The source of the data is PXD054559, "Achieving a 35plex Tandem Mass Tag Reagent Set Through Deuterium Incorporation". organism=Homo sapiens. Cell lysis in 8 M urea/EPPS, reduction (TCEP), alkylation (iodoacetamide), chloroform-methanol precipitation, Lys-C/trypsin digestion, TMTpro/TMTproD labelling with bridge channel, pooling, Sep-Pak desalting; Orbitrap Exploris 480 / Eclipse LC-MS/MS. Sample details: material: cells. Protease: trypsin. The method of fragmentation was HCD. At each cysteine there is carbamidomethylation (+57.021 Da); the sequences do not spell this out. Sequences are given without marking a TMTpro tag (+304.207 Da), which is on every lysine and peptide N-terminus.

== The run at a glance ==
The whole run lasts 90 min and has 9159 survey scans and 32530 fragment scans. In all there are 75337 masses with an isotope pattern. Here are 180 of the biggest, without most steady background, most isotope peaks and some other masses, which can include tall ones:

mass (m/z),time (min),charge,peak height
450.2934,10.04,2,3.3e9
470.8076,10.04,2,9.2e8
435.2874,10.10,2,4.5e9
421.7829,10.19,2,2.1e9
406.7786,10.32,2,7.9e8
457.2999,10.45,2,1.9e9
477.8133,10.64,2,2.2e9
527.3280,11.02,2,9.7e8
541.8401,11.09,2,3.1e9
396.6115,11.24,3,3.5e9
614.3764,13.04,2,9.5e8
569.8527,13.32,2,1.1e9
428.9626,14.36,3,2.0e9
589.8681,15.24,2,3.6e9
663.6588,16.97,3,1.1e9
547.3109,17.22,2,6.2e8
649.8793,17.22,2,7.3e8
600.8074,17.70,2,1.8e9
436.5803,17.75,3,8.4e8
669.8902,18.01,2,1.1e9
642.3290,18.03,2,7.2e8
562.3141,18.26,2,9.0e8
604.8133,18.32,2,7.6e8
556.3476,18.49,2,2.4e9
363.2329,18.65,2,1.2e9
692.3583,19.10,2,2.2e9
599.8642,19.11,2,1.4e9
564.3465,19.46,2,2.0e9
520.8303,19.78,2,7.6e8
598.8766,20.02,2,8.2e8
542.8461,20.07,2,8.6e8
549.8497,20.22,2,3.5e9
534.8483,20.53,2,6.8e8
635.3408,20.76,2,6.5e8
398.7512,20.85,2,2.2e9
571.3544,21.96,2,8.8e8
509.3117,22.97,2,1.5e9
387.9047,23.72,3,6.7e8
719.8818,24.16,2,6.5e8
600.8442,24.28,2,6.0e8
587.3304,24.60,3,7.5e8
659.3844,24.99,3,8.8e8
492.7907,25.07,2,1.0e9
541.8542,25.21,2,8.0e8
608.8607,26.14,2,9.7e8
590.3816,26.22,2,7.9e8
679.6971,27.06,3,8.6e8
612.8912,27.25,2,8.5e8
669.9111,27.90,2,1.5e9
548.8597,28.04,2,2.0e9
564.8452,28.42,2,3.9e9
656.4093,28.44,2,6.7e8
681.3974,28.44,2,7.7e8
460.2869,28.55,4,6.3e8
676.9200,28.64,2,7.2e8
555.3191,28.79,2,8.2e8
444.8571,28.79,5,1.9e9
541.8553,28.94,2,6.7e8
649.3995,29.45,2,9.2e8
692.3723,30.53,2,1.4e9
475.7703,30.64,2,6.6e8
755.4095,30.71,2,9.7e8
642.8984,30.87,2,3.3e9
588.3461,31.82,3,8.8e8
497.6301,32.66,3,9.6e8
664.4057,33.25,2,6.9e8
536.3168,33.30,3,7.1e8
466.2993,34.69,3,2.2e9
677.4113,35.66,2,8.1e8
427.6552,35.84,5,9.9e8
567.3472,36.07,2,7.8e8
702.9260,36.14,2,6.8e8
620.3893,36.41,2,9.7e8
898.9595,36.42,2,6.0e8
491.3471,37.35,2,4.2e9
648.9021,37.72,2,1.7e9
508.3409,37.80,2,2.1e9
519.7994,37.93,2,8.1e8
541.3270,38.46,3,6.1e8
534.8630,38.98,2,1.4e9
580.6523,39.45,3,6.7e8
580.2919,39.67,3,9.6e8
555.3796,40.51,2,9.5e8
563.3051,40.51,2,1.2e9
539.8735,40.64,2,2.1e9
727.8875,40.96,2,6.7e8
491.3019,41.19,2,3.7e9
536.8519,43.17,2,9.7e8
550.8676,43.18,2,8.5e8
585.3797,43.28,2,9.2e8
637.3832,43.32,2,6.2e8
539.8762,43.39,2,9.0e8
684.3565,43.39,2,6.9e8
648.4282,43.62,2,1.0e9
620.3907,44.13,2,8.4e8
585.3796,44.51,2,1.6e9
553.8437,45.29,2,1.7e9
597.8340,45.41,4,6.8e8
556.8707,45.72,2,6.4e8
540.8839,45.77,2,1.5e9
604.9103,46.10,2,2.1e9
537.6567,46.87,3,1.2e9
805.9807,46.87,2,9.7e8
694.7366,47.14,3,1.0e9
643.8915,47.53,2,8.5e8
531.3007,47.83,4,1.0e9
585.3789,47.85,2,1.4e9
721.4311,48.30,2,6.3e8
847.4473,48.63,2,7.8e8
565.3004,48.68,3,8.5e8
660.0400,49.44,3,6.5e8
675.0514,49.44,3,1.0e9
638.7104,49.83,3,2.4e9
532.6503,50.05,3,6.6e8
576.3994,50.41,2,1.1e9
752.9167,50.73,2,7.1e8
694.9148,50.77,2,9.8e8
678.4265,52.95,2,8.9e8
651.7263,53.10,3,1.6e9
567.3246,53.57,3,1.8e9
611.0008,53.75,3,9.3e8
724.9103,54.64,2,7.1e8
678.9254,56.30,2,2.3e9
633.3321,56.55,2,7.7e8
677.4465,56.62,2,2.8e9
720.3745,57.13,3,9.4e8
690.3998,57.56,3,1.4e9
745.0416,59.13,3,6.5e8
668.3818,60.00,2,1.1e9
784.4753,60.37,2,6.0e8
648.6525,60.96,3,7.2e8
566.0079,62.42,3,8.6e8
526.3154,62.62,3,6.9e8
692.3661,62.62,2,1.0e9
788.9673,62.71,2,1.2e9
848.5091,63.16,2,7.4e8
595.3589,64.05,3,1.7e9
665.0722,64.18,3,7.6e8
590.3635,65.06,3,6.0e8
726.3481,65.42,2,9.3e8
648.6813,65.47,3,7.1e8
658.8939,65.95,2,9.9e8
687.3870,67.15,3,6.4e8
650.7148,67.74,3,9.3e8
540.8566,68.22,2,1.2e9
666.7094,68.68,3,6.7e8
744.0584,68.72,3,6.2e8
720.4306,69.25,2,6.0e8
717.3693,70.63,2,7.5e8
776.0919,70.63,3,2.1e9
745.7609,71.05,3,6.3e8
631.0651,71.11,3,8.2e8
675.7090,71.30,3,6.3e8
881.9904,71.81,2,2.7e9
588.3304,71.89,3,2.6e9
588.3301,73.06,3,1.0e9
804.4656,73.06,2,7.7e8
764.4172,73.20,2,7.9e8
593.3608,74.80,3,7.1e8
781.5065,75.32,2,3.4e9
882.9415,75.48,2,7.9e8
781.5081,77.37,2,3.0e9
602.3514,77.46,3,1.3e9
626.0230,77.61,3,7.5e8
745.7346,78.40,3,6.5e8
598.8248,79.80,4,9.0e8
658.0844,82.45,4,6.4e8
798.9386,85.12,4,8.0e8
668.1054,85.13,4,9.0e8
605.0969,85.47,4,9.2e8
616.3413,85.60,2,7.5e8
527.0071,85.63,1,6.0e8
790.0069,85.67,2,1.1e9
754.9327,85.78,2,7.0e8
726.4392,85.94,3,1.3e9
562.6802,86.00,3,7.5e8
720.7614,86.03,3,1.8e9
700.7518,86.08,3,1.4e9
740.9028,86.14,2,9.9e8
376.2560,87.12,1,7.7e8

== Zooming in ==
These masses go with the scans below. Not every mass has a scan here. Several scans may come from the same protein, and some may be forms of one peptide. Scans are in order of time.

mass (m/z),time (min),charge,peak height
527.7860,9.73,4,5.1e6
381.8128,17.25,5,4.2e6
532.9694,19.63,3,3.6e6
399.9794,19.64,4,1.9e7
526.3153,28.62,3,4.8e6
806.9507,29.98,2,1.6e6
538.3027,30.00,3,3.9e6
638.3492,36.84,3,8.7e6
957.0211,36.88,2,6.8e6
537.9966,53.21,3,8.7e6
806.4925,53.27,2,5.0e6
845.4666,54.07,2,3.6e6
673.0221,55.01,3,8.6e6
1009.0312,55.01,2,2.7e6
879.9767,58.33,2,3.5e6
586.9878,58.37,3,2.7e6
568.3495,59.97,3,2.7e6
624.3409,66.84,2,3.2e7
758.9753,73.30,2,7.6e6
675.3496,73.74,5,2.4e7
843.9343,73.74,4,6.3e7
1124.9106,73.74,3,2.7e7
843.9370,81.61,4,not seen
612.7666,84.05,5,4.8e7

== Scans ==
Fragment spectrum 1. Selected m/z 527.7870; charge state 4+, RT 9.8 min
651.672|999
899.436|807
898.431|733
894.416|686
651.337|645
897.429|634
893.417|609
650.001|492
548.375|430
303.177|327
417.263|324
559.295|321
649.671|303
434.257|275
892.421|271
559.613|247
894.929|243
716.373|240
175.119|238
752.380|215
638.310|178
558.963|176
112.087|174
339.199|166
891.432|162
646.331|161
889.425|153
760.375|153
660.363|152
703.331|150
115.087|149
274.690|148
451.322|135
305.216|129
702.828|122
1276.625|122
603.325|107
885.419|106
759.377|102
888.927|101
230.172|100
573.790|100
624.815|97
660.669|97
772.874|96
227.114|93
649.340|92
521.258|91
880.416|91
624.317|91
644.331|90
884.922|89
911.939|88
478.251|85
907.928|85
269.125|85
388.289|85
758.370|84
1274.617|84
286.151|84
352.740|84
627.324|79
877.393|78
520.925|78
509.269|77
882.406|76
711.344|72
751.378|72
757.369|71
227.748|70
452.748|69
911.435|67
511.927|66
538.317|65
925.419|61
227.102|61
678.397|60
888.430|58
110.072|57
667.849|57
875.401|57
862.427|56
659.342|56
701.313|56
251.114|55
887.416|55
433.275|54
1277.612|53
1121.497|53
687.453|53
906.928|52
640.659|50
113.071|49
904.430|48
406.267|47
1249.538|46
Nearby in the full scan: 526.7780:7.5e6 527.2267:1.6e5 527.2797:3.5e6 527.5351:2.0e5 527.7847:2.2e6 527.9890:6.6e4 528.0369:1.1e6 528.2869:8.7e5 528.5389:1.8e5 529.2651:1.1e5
What it could be:
1) ESRPENEEERPK | 0.99
Assigned peaks: y1 = 451.322, y2 = 548.375, y2 2+ = 274.690, y3 2+ = 352.740, y4 2+ = 417.263, y7 2+ = 603.325, y8 2+ = 667.849, y9 2+ = 716.373, y11 3+ = 558.963, b1 = 434.257, b3 2+ = 339.199, b6 2+ = 509.269, b7 2+ = 573.790, b8 2+ = 638.310, b9 2+ = 702.828, b10 3+ = 520.925, y3-NH3 = 687.453, b3-NH3 = 660.363, a1 = 406.267, Imm-R-NH3 = 112.087, cleaved tag = 305.216, b10 3+ isotope = 521.258, y11 3+ isotope = 559.295, b9 2+ isotope = 703.331

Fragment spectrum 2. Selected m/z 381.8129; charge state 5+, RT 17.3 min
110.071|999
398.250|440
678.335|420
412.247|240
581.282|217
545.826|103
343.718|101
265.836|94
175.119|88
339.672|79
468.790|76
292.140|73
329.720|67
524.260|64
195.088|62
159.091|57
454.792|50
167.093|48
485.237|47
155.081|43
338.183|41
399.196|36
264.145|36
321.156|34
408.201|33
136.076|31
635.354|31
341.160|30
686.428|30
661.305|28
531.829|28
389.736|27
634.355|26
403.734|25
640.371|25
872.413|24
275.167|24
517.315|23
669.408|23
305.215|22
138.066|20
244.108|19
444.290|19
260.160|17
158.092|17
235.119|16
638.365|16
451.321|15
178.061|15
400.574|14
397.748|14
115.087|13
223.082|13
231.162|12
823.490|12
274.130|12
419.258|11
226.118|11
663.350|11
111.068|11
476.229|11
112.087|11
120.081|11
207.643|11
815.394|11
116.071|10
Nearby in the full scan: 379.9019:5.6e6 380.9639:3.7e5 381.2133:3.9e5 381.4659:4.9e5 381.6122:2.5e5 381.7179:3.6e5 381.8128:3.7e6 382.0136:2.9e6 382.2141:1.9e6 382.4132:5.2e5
What it could be:
1) RPQHLPGHPGWYR | 0.99
Assigned peaks: y1 = 175.119, y2 = 338.183, y3 = 524.260, y4 = 581.282, y5 = 678.335, y5 2+ = 339.672, y6 = 815.394, y6 2+ = 408.201, y7 = 872.413, y8 2+ = 485.237, b1 2+ = 231.162, b3 = 686.428, b3 2+ = 343.718, b4 = 823.490, b4 2+ = 412.247, b4 3+ = 275.167, b5 2+ = 468.790, b6 2+ = 517.315, b7 2+ = 545.826, y1-NH3 = 158.092, y2-NH3 = 321.156, y5-NH3 = 661.305, b3-NH3 = 669.408, b4-NH3 2+ = 403.734, int PG = 155.081, int GH-CO = 167.093, int GH = 195.088, int PQ = 226.118, int HP = 235.119, int GW = 244.108, int PGH = 292.140, int PGW = 341.160, Imm-H = 110.071, Imm-R-NH3 = 112.087, Imm-Y = 136.076, Imm-W = 159.091, cleaved tag = 305.215

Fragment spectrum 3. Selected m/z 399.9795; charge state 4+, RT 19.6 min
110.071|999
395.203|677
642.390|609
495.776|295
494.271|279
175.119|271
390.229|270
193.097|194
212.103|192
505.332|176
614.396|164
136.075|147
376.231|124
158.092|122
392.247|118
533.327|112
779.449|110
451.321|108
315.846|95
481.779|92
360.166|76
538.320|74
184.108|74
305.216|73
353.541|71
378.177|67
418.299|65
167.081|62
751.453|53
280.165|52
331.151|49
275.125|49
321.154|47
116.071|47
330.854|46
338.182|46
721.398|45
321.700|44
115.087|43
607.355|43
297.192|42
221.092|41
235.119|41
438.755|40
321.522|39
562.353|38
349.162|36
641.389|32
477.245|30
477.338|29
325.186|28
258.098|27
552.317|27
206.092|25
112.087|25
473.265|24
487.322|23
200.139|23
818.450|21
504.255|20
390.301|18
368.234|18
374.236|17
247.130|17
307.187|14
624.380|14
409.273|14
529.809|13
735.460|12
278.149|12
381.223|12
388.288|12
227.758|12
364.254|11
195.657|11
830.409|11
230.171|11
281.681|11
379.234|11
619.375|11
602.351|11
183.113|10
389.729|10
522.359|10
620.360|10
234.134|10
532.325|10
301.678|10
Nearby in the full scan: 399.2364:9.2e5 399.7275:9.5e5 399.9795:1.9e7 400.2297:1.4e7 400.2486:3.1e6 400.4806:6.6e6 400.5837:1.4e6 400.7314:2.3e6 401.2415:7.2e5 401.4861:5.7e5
What it could be:
1) SLHHPNIVGYR | 0.99
Assigned peaks: y1 = 175.119, y2 = 338.182, y3 = 395.203, y4 = 494.271, y5 = 607.355, y6 = 721.398, y7 = 818.450, b1 = 392.247, b2 = 505.332, b3 = 642.390, b3 2+ = 321.700, b4 = 779.449, b4 2+ = 390.229, b5 2+ = 438.755, b6 2+ = 495.776, b6 3+ = 330.854, b7 2+ = 552.317, y1-NH3 = 158.092, y2-NH3 = 321.154, y3-NH3 = 378.177, y4-NH3 = 477.245, b2-H2O = 487.322, b3-H2O = 624.380, b4-H2O 2+ = 381.223, a1 = 364.254, a2 = 477.338, a3 = 614.396, a4 = 751.453, int PN-CO = 184.108, int GY-CO = 193.097, int PN = 212.103, int GY = 221.092, int HP = 235.119, int HH-CO = 247.130, int HH = 275.125, int PNI = 325.186, int HPN = 349.162, Imm-H = 110.071, Imm-R-NH3 = 112.087, Imm-Y = 136.075, cleaved tag = 305.216

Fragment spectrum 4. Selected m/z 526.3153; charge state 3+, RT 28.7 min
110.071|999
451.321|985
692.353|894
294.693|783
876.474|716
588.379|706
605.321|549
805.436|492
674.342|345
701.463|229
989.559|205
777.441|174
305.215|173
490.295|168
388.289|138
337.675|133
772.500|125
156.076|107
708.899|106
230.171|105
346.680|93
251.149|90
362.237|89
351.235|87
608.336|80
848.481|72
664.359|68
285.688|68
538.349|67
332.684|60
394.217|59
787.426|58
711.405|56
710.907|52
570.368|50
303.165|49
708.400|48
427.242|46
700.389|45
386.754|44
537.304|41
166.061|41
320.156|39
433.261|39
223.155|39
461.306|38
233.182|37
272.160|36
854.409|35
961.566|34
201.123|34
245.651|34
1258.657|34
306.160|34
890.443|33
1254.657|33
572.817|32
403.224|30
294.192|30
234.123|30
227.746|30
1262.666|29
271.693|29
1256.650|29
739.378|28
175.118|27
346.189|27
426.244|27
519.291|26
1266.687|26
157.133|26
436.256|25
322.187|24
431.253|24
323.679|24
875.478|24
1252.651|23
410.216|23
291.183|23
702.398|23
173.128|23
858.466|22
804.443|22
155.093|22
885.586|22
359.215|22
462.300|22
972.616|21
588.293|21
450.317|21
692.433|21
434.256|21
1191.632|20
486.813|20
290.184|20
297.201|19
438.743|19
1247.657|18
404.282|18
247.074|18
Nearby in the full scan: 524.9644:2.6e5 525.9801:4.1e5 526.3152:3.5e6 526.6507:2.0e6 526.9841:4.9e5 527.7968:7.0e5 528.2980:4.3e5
What it could be:
1) GQN[Deamidated]SLALHK | 0.99
Assigned peaks: y1 = 451.321, y2 = 588.379, y2 2+ = 294.693, y3 = 701.463, y3 2+ = 351.235, y4 = 772.500, y4 2+ = 386.754, y5 = 885.586, y6 = 972.616, y6 2+ = 486.813, b1 = 362.237, b2 = 490.295, b3 = 605.321, b4 = 692.353, b5 = 805.436, b6 = 876.474, b7 = 989.559, y2-H2O = 570.368, b3-NH3 = 588.293, b4-H2O = 674.342, b5-H2O = 787.426, b6-H2O = 858.466, a2 = 462.300, a4 = 664.359, a5 = 777.441, a6 = 848.481, a7 = 961.566, int SL-CO = 173.128, int SL = 201.123, int LH-CO = 223.155, int LH = 251.149, int SLA = 272.160, int ALH = 322.187, Imm-H = 110.071, cleaved tag = 305.215

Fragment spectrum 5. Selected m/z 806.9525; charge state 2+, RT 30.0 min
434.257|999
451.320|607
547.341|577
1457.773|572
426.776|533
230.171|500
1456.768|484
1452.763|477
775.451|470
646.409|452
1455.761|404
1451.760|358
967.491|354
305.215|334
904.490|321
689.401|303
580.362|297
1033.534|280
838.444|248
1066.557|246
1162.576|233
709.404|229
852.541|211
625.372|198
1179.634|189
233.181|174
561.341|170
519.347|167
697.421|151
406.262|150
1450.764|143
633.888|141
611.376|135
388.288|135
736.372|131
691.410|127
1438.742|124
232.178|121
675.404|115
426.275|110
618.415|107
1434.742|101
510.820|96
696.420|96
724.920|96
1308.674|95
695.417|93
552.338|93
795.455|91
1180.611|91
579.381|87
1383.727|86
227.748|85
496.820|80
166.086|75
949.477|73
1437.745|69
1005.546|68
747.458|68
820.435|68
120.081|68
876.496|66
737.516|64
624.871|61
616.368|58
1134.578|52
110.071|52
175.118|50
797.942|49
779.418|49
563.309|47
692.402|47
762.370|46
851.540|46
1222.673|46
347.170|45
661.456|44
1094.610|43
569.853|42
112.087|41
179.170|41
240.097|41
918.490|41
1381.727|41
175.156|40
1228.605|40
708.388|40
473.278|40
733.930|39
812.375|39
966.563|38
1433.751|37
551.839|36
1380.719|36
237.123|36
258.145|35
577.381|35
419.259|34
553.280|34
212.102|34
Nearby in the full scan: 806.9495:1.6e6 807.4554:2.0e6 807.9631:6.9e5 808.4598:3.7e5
What it could be:
1) EIVEEEEK | 0.99
Assigned peaks: y1 = 451.320, y2 = 580.362, y3 = 709.404, y4 = 838.444, y5 = 967.491, y6 = 1066.557, y7 = 1179.634, b1 = 434.257, b2 = 547.341, b3 = 646.409, b4 = 775.451, b5 = 904.490, b6 = 1033.534, b7 = 1162.576, y4-H2O = 820.435, y5-H2O = 949.477, a1 = 406.262, a2 = 519.347, a3 = 618.415, a4 = 747.458, a5 = 876.496, a6 = 1005.546, a7 = 1134.578, precursor-H2O 2+ = 797.942, cleaved tag = 305.215

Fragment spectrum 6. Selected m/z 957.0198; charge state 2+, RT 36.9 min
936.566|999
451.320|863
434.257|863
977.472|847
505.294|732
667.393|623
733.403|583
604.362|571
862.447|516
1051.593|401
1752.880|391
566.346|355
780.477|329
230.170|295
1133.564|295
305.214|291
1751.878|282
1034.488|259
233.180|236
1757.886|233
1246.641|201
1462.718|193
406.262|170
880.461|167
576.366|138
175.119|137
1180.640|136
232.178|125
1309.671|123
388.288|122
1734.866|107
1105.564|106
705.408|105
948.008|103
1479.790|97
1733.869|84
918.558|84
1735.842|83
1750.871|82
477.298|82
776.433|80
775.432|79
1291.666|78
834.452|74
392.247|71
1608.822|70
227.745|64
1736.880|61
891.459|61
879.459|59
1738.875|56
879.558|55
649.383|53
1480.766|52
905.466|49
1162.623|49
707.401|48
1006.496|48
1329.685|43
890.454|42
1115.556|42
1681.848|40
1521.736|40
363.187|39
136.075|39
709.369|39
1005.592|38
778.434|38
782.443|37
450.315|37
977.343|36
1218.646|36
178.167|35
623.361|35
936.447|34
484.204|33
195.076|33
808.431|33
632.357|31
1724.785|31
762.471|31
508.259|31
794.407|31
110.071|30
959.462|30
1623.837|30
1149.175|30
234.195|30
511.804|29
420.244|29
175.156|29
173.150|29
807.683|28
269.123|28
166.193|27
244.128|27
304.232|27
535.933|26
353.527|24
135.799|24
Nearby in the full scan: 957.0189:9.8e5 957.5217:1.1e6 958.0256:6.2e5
What it could be:
1) EAVEEN[Deamidated]GVITDK | 0.99
Assigned peaks: y1 = 451.320, y2 = 566.346, y3 = 667.393, y4 = 780.477, y6 = 936.566, y7 = 1051.593, y8 = 1180.640, y9 = 1309.671, y11 = 1479.790, b1 = 434.257, b2 = 505.294, b3 = 604.362, b4 = 733.403, b5 = 862.447, b6 = 977.472, b7 = 1034.488, b8 = 1133.564, b9 = 1246.641, b11 = 1462.718, y3-H2O = 649.383, y4-H2O = 762.471, y6-H2O = 918.558, y8-H2O = 1162.623, y9-H2O = 1291.666, b6-H2O = 959.462, b8-H2O = 1115.556, b10-H2O = 1329.685, a1 = 406.262, a2 = 477.298, a3 = 576.366, a4 = 705.408, a5 = 834.452, a7 = 1006.496, a8 = 1105.564, a9 = 1218.646, precursor-H2O 2+ = 948.008, cleaved tag = 305.214

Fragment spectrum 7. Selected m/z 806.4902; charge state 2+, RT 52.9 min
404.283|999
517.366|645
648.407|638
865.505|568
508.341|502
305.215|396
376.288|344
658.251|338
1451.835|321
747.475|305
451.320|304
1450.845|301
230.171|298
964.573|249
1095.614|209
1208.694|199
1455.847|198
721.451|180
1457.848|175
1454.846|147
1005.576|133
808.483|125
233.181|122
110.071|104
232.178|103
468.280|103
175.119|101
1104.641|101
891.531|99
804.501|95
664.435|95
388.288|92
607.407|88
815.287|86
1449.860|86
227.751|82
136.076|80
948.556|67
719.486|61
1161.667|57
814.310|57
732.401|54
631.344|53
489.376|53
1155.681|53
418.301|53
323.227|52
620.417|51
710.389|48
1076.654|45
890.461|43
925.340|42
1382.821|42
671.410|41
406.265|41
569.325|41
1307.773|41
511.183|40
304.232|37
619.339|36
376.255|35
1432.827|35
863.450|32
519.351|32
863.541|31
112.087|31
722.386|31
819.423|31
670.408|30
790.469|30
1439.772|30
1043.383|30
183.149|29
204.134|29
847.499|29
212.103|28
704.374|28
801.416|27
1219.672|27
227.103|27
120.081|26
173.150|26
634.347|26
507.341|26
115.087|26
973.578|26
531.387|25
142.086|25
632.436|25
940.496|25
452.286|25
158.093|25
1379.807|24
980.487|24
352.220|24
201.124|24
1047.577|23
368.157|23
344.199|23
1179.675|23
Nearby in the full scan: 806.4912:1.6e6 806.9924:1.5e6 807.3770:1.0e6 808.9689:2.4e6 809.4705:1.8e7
What it could be:
1) VIMVGSGGVGK | 0.99
Assigned peaks: y1 = 451.320, y2 = 508.341, y3 = 607.407, y4 = 664.435, y5 = 721.451, y6 = 808.483, y7 = 865.505, y8 = 964.573, y9 = 1095.614, y10 = 1208.694, b1 = 404.283, b2 = 517.366, b3 = 648.407, b4 = 747.475, b5 = 804.501, b6 = 891.531, b7 = 948.556, b8 = 1005.576, b9 = 1104.641, b10 = 1161.667, y6-H2O = 790.469, y7-H2O = 847.499, a1 = 376.288, a2 = 489.376, a3 = 620.417, a4 = 719.486, int IMV = 344.199, cleaved tag = 305.215

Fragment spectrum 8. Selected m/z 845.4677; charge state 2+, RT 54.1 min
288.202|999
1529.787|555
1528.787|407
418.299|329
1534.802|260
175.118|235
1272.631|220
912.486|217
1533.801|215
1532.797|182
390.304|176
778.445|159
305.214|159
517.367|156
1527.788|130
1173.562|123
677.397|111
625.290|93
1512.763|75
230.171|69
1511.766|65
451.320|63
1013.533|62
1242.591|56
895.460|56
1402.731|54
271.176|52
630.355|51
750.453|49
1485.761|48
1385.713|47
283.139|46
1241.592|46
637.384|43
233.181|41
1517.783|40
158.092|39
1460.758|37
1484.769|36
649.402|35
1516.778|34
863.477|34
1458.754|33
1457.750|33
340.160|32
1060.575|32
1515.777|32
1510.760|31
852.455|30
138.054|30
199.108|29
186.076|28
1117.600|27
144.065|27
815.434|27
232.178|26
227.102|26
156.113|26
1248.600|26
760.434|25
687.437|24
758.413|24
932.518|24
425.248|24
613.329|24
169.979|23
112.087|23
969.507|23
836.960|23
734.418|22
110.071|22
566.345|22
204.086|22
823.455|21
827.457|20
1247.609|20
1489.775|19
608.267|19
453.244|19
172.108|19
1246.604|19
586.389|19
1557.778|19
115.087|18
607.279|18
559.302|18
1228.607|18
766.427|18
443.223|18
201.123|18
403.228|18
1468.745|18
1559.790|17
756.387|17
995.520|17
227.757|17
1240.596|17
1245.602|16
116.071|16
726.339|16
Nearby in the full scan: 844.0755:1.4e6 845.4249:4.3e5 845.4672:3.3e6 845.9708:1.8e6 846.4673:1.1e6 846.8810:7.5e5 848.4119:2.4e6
What it could be:
1) IVCTPGQGLGDLR | 0.99
Assigned peaks: y1 = 175.118, y2 = 288.202, y3 = 403.228, y6 = 630.355, y7 = 758.413, y8 = 815.434, y9 = 912.486, y10 = 1013.533, y11 = 1173.562, y12 = 1272.631, b1 = 418.299, b2 = 517.367, b3 = 677.397, b4 = 778.445, b6 = 932.518, b7 = 1060.575, b8 = 1117.600, b11 = 1402.731, y1-NH3 = 158.092, y2-NH3 = 271.176, y4-NH3 = 443.223, y6-NH3 = 613.329, y9-NH3 = 895.460, y10-H2O = 995.520, b4-H2O = 760.434, b11-NH3 = 1385.713, a1 = 390.304, a3 = 649.402, a4 = 750.453, precursor-NH3 2+ = 836.960, int TP = 199.108, int PGQ = 283.139, int PGQG = 340.160, int PGQGL = 453.244, Imm-R-NH3 = 112.087, cleaved tag = 305.214

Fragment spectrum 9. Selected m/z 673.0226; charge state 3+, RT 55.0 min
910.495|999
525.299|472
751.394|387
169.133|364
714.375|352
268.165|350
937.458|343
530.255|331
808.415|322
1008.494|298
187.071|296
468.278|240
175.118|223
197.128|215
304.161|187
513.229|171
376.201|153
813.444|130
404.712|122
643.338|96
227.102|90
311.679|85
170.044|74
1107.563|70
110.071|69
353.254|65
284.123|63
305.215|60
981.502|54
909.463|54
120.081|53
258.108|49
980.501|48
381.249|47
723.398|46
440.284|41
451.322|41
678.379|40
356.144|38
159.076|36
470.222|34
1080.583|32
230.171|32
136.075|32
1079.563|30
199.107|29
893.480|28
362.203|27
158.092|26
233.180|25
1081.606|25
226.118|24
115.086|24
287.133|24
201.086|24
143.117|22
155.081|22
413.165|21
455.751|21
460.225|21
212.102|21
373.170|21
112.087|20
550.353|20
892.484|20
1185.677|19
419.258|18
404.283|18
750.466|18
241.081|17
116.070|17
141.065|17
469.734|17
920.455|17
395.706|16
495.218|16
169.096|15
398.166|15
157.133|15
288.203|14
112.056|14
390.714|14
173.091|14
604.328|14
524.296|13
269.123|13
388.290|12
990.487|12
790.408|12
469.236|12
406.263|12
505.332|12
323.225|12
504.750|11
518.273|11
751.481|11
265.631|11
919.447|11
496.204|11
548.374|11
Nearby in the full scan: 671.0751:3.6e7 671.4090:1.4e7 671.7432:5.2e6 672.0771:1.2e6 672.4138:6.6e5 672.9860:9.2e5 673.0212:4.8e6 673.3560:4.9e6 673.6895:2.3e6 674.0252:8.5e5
What it could be:
1) YGPEGEAVPVAIPEER | 0.99
Assigned peaks: y1 = 175.118, y2 = 304.161, y4 = 530.255, y4 2+ = 265.631, y5 = 643.338, y6 = 714.375, y7 = 813.444, y8 = 910.495, y8 2+ = 455.751, b1 = 468.278, b2 = 525.299, b4 = 751.394, b5 = 808.415, b6 = 937.458, b7 = 1008.494, b8 = 1107.563, y1-NH3 = 158.092, y2-NH3 = 287.133, y4-NH3 = 513.229, y8-H2O = 892.484, b5-H2O = 790.408, b6-H2O = 919.447, b7-H2O = 990.487, a1 = 440.284, a4 = 723.398, a6 = 909.463, a7 = 980.501, a8 = 1079.563, int GP = 155.081, int EG-CO = 159.076, int VP-CO = 169.133, int EA-CO = 173.091, int EG = 187.071, int VP = 197.128, int PE-CO = 199.107, int EA = 201.086, int PE = 227.102, int GEA = 258.108, int AVP = 268.165, int GPE = 284.123, int PEE = 356.144, int PVAI = 381.249, int PEGE = 413.165, Imm-R-NH3 = 112.087, Imm-Y = 136.075, cleaved tag = 305.215, a7 isotope = 981.502

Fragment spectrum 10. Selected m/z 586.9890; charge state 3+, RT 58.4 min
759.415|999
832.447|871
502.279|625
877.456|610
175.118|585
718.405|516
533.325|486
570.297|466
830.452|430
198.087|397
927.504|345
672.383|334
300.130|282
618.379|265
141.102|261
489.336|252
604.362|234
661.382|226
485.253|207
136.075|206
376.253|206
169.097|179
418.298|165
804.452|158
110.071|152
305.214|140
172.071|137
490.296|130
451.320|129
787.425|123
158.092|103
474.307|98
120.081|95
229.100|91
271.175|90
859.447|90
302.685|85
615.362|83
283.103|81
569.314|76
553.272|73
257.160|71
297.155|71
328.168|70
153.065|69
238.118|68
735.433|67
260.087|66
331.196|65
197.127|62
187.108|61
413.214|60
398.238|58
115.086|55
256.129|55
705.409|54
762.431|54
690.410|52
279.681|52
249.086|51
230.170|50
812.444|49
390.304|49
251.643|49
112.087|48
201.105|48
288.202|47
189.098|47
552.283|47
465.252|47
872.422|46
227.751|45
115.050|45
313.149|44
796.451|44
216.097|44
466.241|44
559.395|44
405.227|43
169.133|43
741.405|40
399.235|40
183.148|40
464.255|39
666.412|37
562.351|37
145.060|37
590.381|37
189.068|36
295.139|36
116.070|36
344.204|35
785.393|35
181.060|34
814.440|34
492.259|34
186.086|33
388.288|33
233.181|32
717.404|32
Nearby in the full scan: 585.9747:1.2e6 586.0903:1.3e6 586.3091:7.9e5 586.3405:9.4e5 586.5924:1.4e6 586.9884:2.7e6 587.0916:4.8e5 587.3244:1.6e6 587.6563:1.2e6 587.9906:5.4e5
What it could be:
1) LDAGGNPASGLPMVR | 0.99
Assigned peaks: y1 = 175.118, y3 = 405.227, y4 = 502.279, y4 2+ = 251.643, y5 = 615.362, y6 = 672.383, y7 = 759.415, y8 = 830.452, y9 = 927.504, y9 2+ = 464.255, b1 = 418.298, b2 = 533.325, b3 = 604.362, b4 = 661.382, b5 = 718.405, b6 = 832.447, y1-NH3 = 158.092, y2-NH3 = 257.160, y4-NH3 = 485.253, y7-H2O = 741.405, y8-H2O = 812.444, b6-H2O = 814.440, a1 = 390.304, a5 = 690.410, a6 = 804.452, int GG = 115.050, int PA-CO = 141.102, int SG = 145.060, int PA = 169.097, int GN = 172.071, int AGG = 186.086, int ASG-H2O = 198.087, int PM-CO = 201.105, int ASG = 216.097, int PM = 229.100, int PAS-H2O = 238.118, int PAS = 256.129, int AGGN = 300.130, int PASG = 313.149, int PMV = 328.168, Imm-R-NH3 = 112.087, cleaved tag = 305.214

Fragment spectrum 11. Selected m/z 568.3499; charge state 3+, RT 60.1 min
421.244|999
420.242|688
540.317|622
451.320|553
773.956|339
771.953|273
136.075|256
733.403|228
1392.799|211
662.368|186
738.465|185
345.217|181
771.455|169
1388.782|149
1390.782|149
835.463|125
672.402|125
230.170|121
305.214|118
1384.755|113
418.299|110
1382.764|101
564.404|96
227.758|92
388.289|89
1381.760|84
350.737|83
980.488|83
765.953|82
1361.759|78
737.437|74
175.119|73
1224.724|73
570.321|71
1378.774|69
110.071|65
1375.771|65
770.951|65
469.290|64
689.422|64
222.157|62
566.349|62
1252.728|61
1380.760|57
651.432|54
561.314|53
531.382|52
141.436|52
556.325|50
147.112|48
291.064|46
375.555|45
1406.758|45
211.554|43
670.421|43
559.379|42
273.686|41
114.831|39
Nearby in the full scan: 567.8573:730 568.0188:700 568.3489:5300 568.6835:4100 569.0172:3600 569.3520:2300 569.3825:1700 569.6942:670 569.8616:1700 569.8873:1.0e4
What it could be:
1) LRDYISSLK | 0.99
Assigned peaks: y1 = 451.320, y2 = 564.404, y3 = 651.432, y4 = 738.465, b1 = 418.299, b3 = 689.422, b3 2+ = 345.217, b7 2+ = 570.321, b8 = 1252.728, y7-H2O 2+ = 556.325, b3-NH3 = 672.402, b4-NH3 = 835.463, b7-H2O 2+ = 561.314, a8 = 1224.724, Imm-Y = 136.075, cleaved tag = 305.214

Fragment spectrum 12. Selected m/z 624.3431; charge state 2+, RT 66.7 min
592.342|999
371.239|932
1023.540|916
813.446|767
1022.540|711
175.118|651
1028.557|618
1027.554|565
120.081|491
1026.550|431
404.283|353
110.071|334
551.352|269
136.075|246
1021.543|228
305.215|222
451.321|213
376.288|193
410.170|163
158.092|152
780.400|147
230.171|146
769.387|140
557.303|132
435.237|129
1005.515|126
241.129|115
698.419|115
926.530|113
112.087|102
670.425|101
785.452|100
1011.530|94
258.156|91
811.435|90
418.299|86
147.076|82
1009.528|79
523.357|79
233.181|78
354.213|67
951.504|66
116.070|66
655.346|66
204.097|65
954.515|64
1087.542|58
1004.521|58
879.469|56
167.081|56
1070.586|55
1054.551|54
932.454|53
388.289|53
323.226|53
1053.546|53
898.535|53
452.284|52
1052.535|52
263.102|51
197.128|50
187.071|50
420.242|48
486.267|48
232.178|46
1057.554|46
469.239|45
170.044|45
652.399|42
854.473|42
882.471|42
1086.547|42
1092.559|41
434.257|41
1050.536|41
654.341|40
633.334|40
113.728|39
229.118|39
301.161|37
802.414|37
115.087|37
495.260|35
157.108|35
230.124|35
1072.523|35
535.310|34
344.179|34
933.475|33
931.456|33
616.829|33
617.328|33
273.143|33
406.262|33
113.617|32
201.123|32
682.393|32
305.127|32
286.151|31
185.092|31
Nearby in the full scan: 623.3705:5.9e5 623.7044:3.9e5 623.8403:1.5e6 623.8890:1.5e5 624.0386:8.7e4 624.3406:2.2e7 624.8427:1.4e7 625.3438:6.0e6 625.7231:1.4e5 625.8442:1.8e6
What it could be:
1) VFFDLM[Oxidation]R | 0.70
Assigned peaks: y1 = 175.118, y3 = 435.237, b1 = 404.283, b2 = 551.352, b3 = 698.419, b4 = 813.446, b5 = 926.530, y1-H2O = 157.108, y1-NH3 = 158.092, y2-CH4SO = 258.156, y2-NH3 = 305.127, y3-CH4SO = 371.239, y4-CH4SO = 486.267, y5-CH4SO = 633.334, y6-CH4SO = 780.400, a1 = 376.288, a2 = 523.357, a3 = 670.425, a4 = 785.452, a5 = 898.535, precursor-CH4SO 2+ = 592.342, int FFD = 410.170, Imm-R-NH3 = 112.087, Imm-F = 120.081, cleaved tag = 305.215

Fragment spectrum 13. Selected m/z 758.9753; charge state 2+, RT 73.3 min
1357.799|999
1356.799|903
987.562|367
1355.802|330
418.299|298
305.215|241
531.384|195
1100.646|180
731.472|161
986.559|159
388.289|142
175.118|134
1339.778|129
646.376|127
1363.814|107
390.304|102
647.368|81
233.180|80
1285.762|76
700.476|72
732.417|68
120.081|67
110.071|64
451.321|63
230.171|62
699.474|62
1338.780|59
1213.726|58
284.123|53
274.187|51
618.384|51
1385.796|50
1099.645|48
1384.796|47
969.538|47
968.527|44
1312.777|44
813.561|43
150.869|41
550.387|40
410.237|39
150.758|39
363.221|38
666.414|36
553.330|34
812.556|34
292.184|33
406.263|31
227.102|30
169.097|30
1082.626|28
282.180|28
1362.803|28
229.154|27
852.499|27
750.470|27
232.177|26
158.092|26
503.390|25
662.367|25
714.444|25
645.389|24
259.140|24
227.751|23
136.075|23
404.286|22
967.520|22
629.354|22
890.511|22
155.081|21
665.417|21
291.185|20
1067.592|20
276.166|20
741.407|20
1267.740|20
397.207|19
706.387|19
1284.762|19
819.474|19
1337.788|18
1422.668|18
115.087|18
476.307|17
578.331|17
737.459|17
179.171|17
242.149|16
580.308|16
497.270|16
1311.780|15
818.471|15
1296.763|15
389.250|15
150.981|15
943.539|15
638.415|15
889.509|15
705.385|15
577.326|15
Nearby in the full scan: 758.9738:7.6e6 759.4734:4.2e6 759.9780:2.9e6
What it could be:
1) LLPALQSTITR | 0.99
Assigned peaks: y1 = 175.118, y2 = 276.166, y3 = 389.250, y5 = 577.326, y6 = 705.385, y7 = 818.471, y8 = 889.509, y9 = 986.559, y10 = 1099.645, b1 = 418.299, b2 = 531.384, b4 = 699.474, b5 = 812.556, y1-NH3 = 158.092, y2-NH3 = 259.140, y9-NH3 = 969.538, y10-NH3 = 1082.626, a1 = 390.304, a2 = 503.390, cleaved tag = 305.215

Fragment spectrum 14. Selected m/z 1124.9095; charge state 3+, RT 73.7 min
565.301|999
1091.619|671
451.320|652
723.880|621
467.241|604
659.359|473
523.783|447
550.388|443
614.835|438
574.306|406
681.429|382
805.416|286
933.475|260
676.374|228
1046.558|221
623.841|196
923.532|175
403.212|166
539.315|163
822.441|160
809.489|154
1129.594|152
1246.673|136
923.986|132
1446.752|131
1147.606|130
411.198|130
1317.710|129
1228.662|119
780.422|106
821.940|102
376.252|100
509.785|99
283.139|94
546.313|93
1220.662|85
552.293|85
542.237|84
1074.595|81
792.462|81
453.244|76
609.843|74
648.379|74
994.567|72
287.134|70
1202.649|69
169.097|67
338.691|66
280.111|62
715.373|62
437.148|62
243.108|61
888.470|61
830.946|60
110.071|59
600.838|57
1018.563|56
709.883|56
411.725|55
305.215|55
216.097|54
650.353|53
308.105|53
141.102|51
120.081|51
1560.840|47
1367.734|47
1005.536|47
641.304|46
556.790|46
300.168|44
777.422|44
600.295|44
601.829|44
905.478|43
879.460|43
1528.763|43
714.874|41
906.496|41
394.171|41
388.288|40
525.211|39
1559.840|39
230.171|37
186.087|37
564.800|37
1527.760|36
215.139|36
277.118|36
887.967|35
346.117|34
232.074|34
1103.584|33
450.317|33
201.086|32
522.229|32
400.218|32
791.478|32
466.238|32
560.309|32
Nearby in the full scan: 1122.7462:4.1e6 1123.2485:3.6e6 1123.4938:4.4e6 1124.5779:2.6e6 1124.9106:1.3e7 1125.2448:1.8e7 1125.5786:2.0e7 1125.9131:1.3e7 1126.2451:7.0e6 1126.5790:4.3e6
What it could be:
1) AYHEQLTVAEITNACFEPANQMVK | 0.99
Assigned peaks: y1 = 451.320, y2 = 550.388, y3 = 681.429, y4 = 809.489, y5 = 923.532, y6 = 994.567, y7 = 1091.619, y7 2+ = 546.313, y8 = 1220.662, y9 = 1367.734, y10 = 1527.760, b1 = 376.252, b2 = 539.315, b3 = 676.374, b3 2+ = 338.691, b4 = 805.416, b4 2+ = 403.212, b5 = 933.475, b5 2+ = 467.241, b6 = 1046.558, b6 2+ = 523.783, b7 = 1147.606, b7 2+ = 574.306, b8 = 1246.673, b8 2+ = 623.841, b9 = 1317.710, b9 2+ = 659.359, b10 = 1446.752, b10 2+ = 723.880, b11 = 1559.840, b11 2+ = 780.422, b12 2+ = 830.946, b13 2+ = 887.967, y4-H2O = 791.478, y4-NH3 = 792.462, y5-NH3 = 906.496, y7-NH3 = 1074.595, y8-H2O = 1202.649, y8-H2O 2+ = 601.829, b7-H2O = 1129.594, b7-H2O 2+ = 565.301, b8-H2O = 1228.662, b8-H2O 2+ = 614.835, b9-H2O 2+ = 650.353, b10-H2O 2+ = 714.874, b10-NH3 2+ = 715.373, b12-H2O 2+ = 821.940, b13-NH3 2+ = 879.460, a3 = 648.379, a4 = 777.422, a5 = 905.478, a6 = 1018.563, int PA-CO = 141.102, int PA = 169.097, int NA = 186.087, int AE = 201.086, int LT = 215.139, int TN = 216.097, int AC = 232.074, int NQ = 243.108, int FE = 277.118, int CF-CO = 280.111, int PAN = 283.139, int TNA = 287.134, int CF = 308.105, int NAC = 346.117, int ITNA = 400.218, int PANQ = 411.198, int CFE = 437.148, int PANQM = 542.237, int PANQMV = 641.304, Imm-H = 110.071, Imm-F = 120.081, cleaved tag = 305.215, b12-H2O 2+ isotope = 822.441, b13 2+ isotope = 888.470, y10 isotope = 1528.763, b11 isotope = 1560.840

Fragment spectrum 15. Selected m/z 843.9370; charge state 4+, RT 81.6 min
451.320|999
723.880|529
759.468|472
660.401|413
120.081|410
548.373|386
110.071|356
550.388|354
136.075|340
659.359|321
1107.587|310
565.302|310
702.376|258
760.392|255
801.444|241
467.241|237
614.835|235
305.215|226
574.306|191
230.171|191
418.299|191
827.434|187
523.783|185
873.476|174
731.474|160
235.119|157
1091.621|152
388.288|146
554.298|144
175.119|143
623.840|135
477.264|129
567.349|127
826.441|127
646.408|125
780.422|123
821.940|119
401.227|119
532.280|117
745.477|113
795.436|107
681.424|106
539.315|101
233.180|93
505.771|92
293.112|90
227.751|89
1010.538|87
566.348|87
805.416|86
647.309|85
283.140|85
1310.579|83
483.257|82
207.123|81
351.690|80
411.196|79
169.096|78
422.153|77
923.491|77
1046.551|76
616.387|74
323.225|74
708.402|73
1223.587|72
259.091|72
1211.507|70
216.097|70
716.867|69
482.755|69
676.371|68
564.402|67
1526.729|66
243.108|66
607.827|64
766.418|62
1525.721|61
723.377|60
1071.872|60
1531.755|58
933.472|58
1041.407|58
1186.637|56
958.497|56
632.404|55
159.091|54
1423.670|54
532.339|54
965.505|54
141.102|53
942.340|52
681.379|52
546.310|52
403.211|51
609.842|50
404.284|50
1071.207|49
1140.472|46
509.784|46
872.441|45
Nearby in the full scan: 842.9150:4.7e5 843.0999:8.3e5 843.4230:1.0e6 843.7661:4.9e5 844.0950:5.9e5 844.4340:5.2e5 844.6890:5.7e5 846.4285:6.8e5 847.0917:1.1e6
Same neutral mass as scan 14, in a different charge state, but 8 min later. Recurring here: that scan's b9 2+, b10 2+, b11 2+, y1, y2, y3, y7 and y7 2+.
What it could be:
1) AYHEQLTVAEITNACFEPANQMVK | 0.99
Assigned peaks: y1 = 451.320, y2 = 550.388, y3 = 681.424, y7 = 1091.621, y7 2+ = 546.310, b2 = 539.315, b3 = 676.371, b4 = 805.416, b4 2+ = 403.211, b5 = 933.472, b5 2+ = 467.241, b6 = 1046.551, b6 2+ = 523.783, b7 2+ = 574.306, b8 2+ = 623.840, b9 2+ = 659.359, b10 2+ = 723.880, b11 2+ = 780.422, b14 2+ = 923.491, b7-H2O 2+ = 565.302, b8-H2O 2+ = 614.835, b12-H2O 2+ = 821.940, int PA-CO = 141.102, int PA = 169.096, int TN = 216.097, int NQ = 243.108, int PAN = 283.140, int PANQ = 411.196, Imm-H = 110.071, Imm-F = 120.081, Imm-Y = 136.075, cleaved tag = 305.215
Probably co-isolated: GDPQVYEELFSYSCPK (3+), giving b2 = 477.264, y2 = 548.373, b4 = 702.376, y3 = 708.402, y4 = 795.436, b5 = 801.444, y5 = 958.497

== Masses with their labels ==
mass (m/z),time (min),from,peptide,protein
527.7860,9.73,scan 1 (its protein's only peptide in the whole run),ESRPENEEERPK,RP2 (rests on one peptide)
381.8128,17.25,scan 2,RPQHLPGHPGWYR,POLG
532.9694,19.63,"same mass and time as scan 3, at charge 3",SLHHPNIVGYR,PBK
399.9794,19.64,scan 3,SLHHPNIVGYR,PBK
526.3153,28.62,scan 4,GQN[Deamidated]SLALHK,RALA
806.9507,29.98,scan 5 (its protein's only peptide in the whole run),EIVEEEEK,PDE3B (rests on one peptide)
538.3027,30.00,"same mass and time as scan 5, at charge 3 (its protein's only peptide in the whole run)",EIVEEEEK,PDE3B (rests on one peptide)
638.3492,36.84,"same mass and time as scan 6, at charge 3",EAVEEN[Deamidated]GVITDK,PBK
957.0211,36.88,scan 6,EAVEEN[Deamidated]GVITDK,PBK
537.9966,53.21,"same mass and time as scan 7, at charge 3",VIMVGSGGVGK,RALA (or a close relative)
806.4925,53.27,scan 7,VIMVGSGGVGK,RALA (or a close relative)
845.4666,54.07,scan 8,IVCTPGQGLGDLR,TNPO3
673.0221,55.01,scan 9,YGPEGEAVPVAIPEER,POLG
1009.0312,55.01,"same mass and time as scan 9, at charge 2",YGPEGEAVPVAIPEER,POLG
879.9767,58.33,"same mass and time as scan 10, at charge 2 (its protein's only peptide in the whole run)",LDAGGNPASGLPMVR,ARHGEF16 (rests on one peptide)
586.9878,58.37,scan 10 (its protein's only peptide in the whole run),LDAGGNPASGLPMVR,ARHGEF16 (rests on one peptide)
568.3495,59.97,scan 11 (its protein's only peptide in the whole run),LRDYISSLK,RALGPS2 (rests on one peptide)
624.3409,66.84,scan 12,VFFDLM[Oxidation]R (uncertain),"RALA (or a close relative), if the peptide is right"
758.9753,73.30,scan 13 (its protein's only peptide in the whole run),LLPALQSTITR,ALDH3B1 (or a close relative) (rests on one peptide)
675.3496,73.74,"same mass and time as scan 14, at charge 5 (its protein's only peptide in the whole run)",AYHEQLTVAEITNACFEPANQMVK,TUBA1C (rests on one peptide)
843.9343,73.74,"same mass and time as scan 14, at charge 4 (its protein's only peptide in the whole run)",AYHEQLTVAEITNACFEPANQMVK,TUBA1C (rests on one peptide)
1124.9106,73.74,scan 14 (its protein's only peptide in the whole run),AYHEQLTVAEITNACFEPANQMVK,TUBA1C (rests on one peptide)
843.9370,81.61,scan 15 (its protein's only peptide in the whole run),AYHEQLTVAEITNACFEPANQMVK,TUBA1C (rests on one peptide)
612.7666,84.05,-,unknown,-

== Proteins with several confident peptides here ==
- Scans 2 and 9: 2 peptides of DNA polymerase subunit gamma-1 (POLG, P54098). These scans cover residues 178-193 and 562-574 of its 1239 residues.
- Scans 3 and 6: 2 peptides of Lymphokine-activated killer T-cell-originated protein kinase (PBK, Q96KB5). These scans cover residues 91-101 and 216-227 of its 322 residues.
- Scans 4 and 7: 2 peptides of Ras-related protein Ral-A (RALA, P11233). These scans cover residues 8-27 of its 206 residues. 1 of the peptides could also come from a close relative. Scan 12 may belong here too.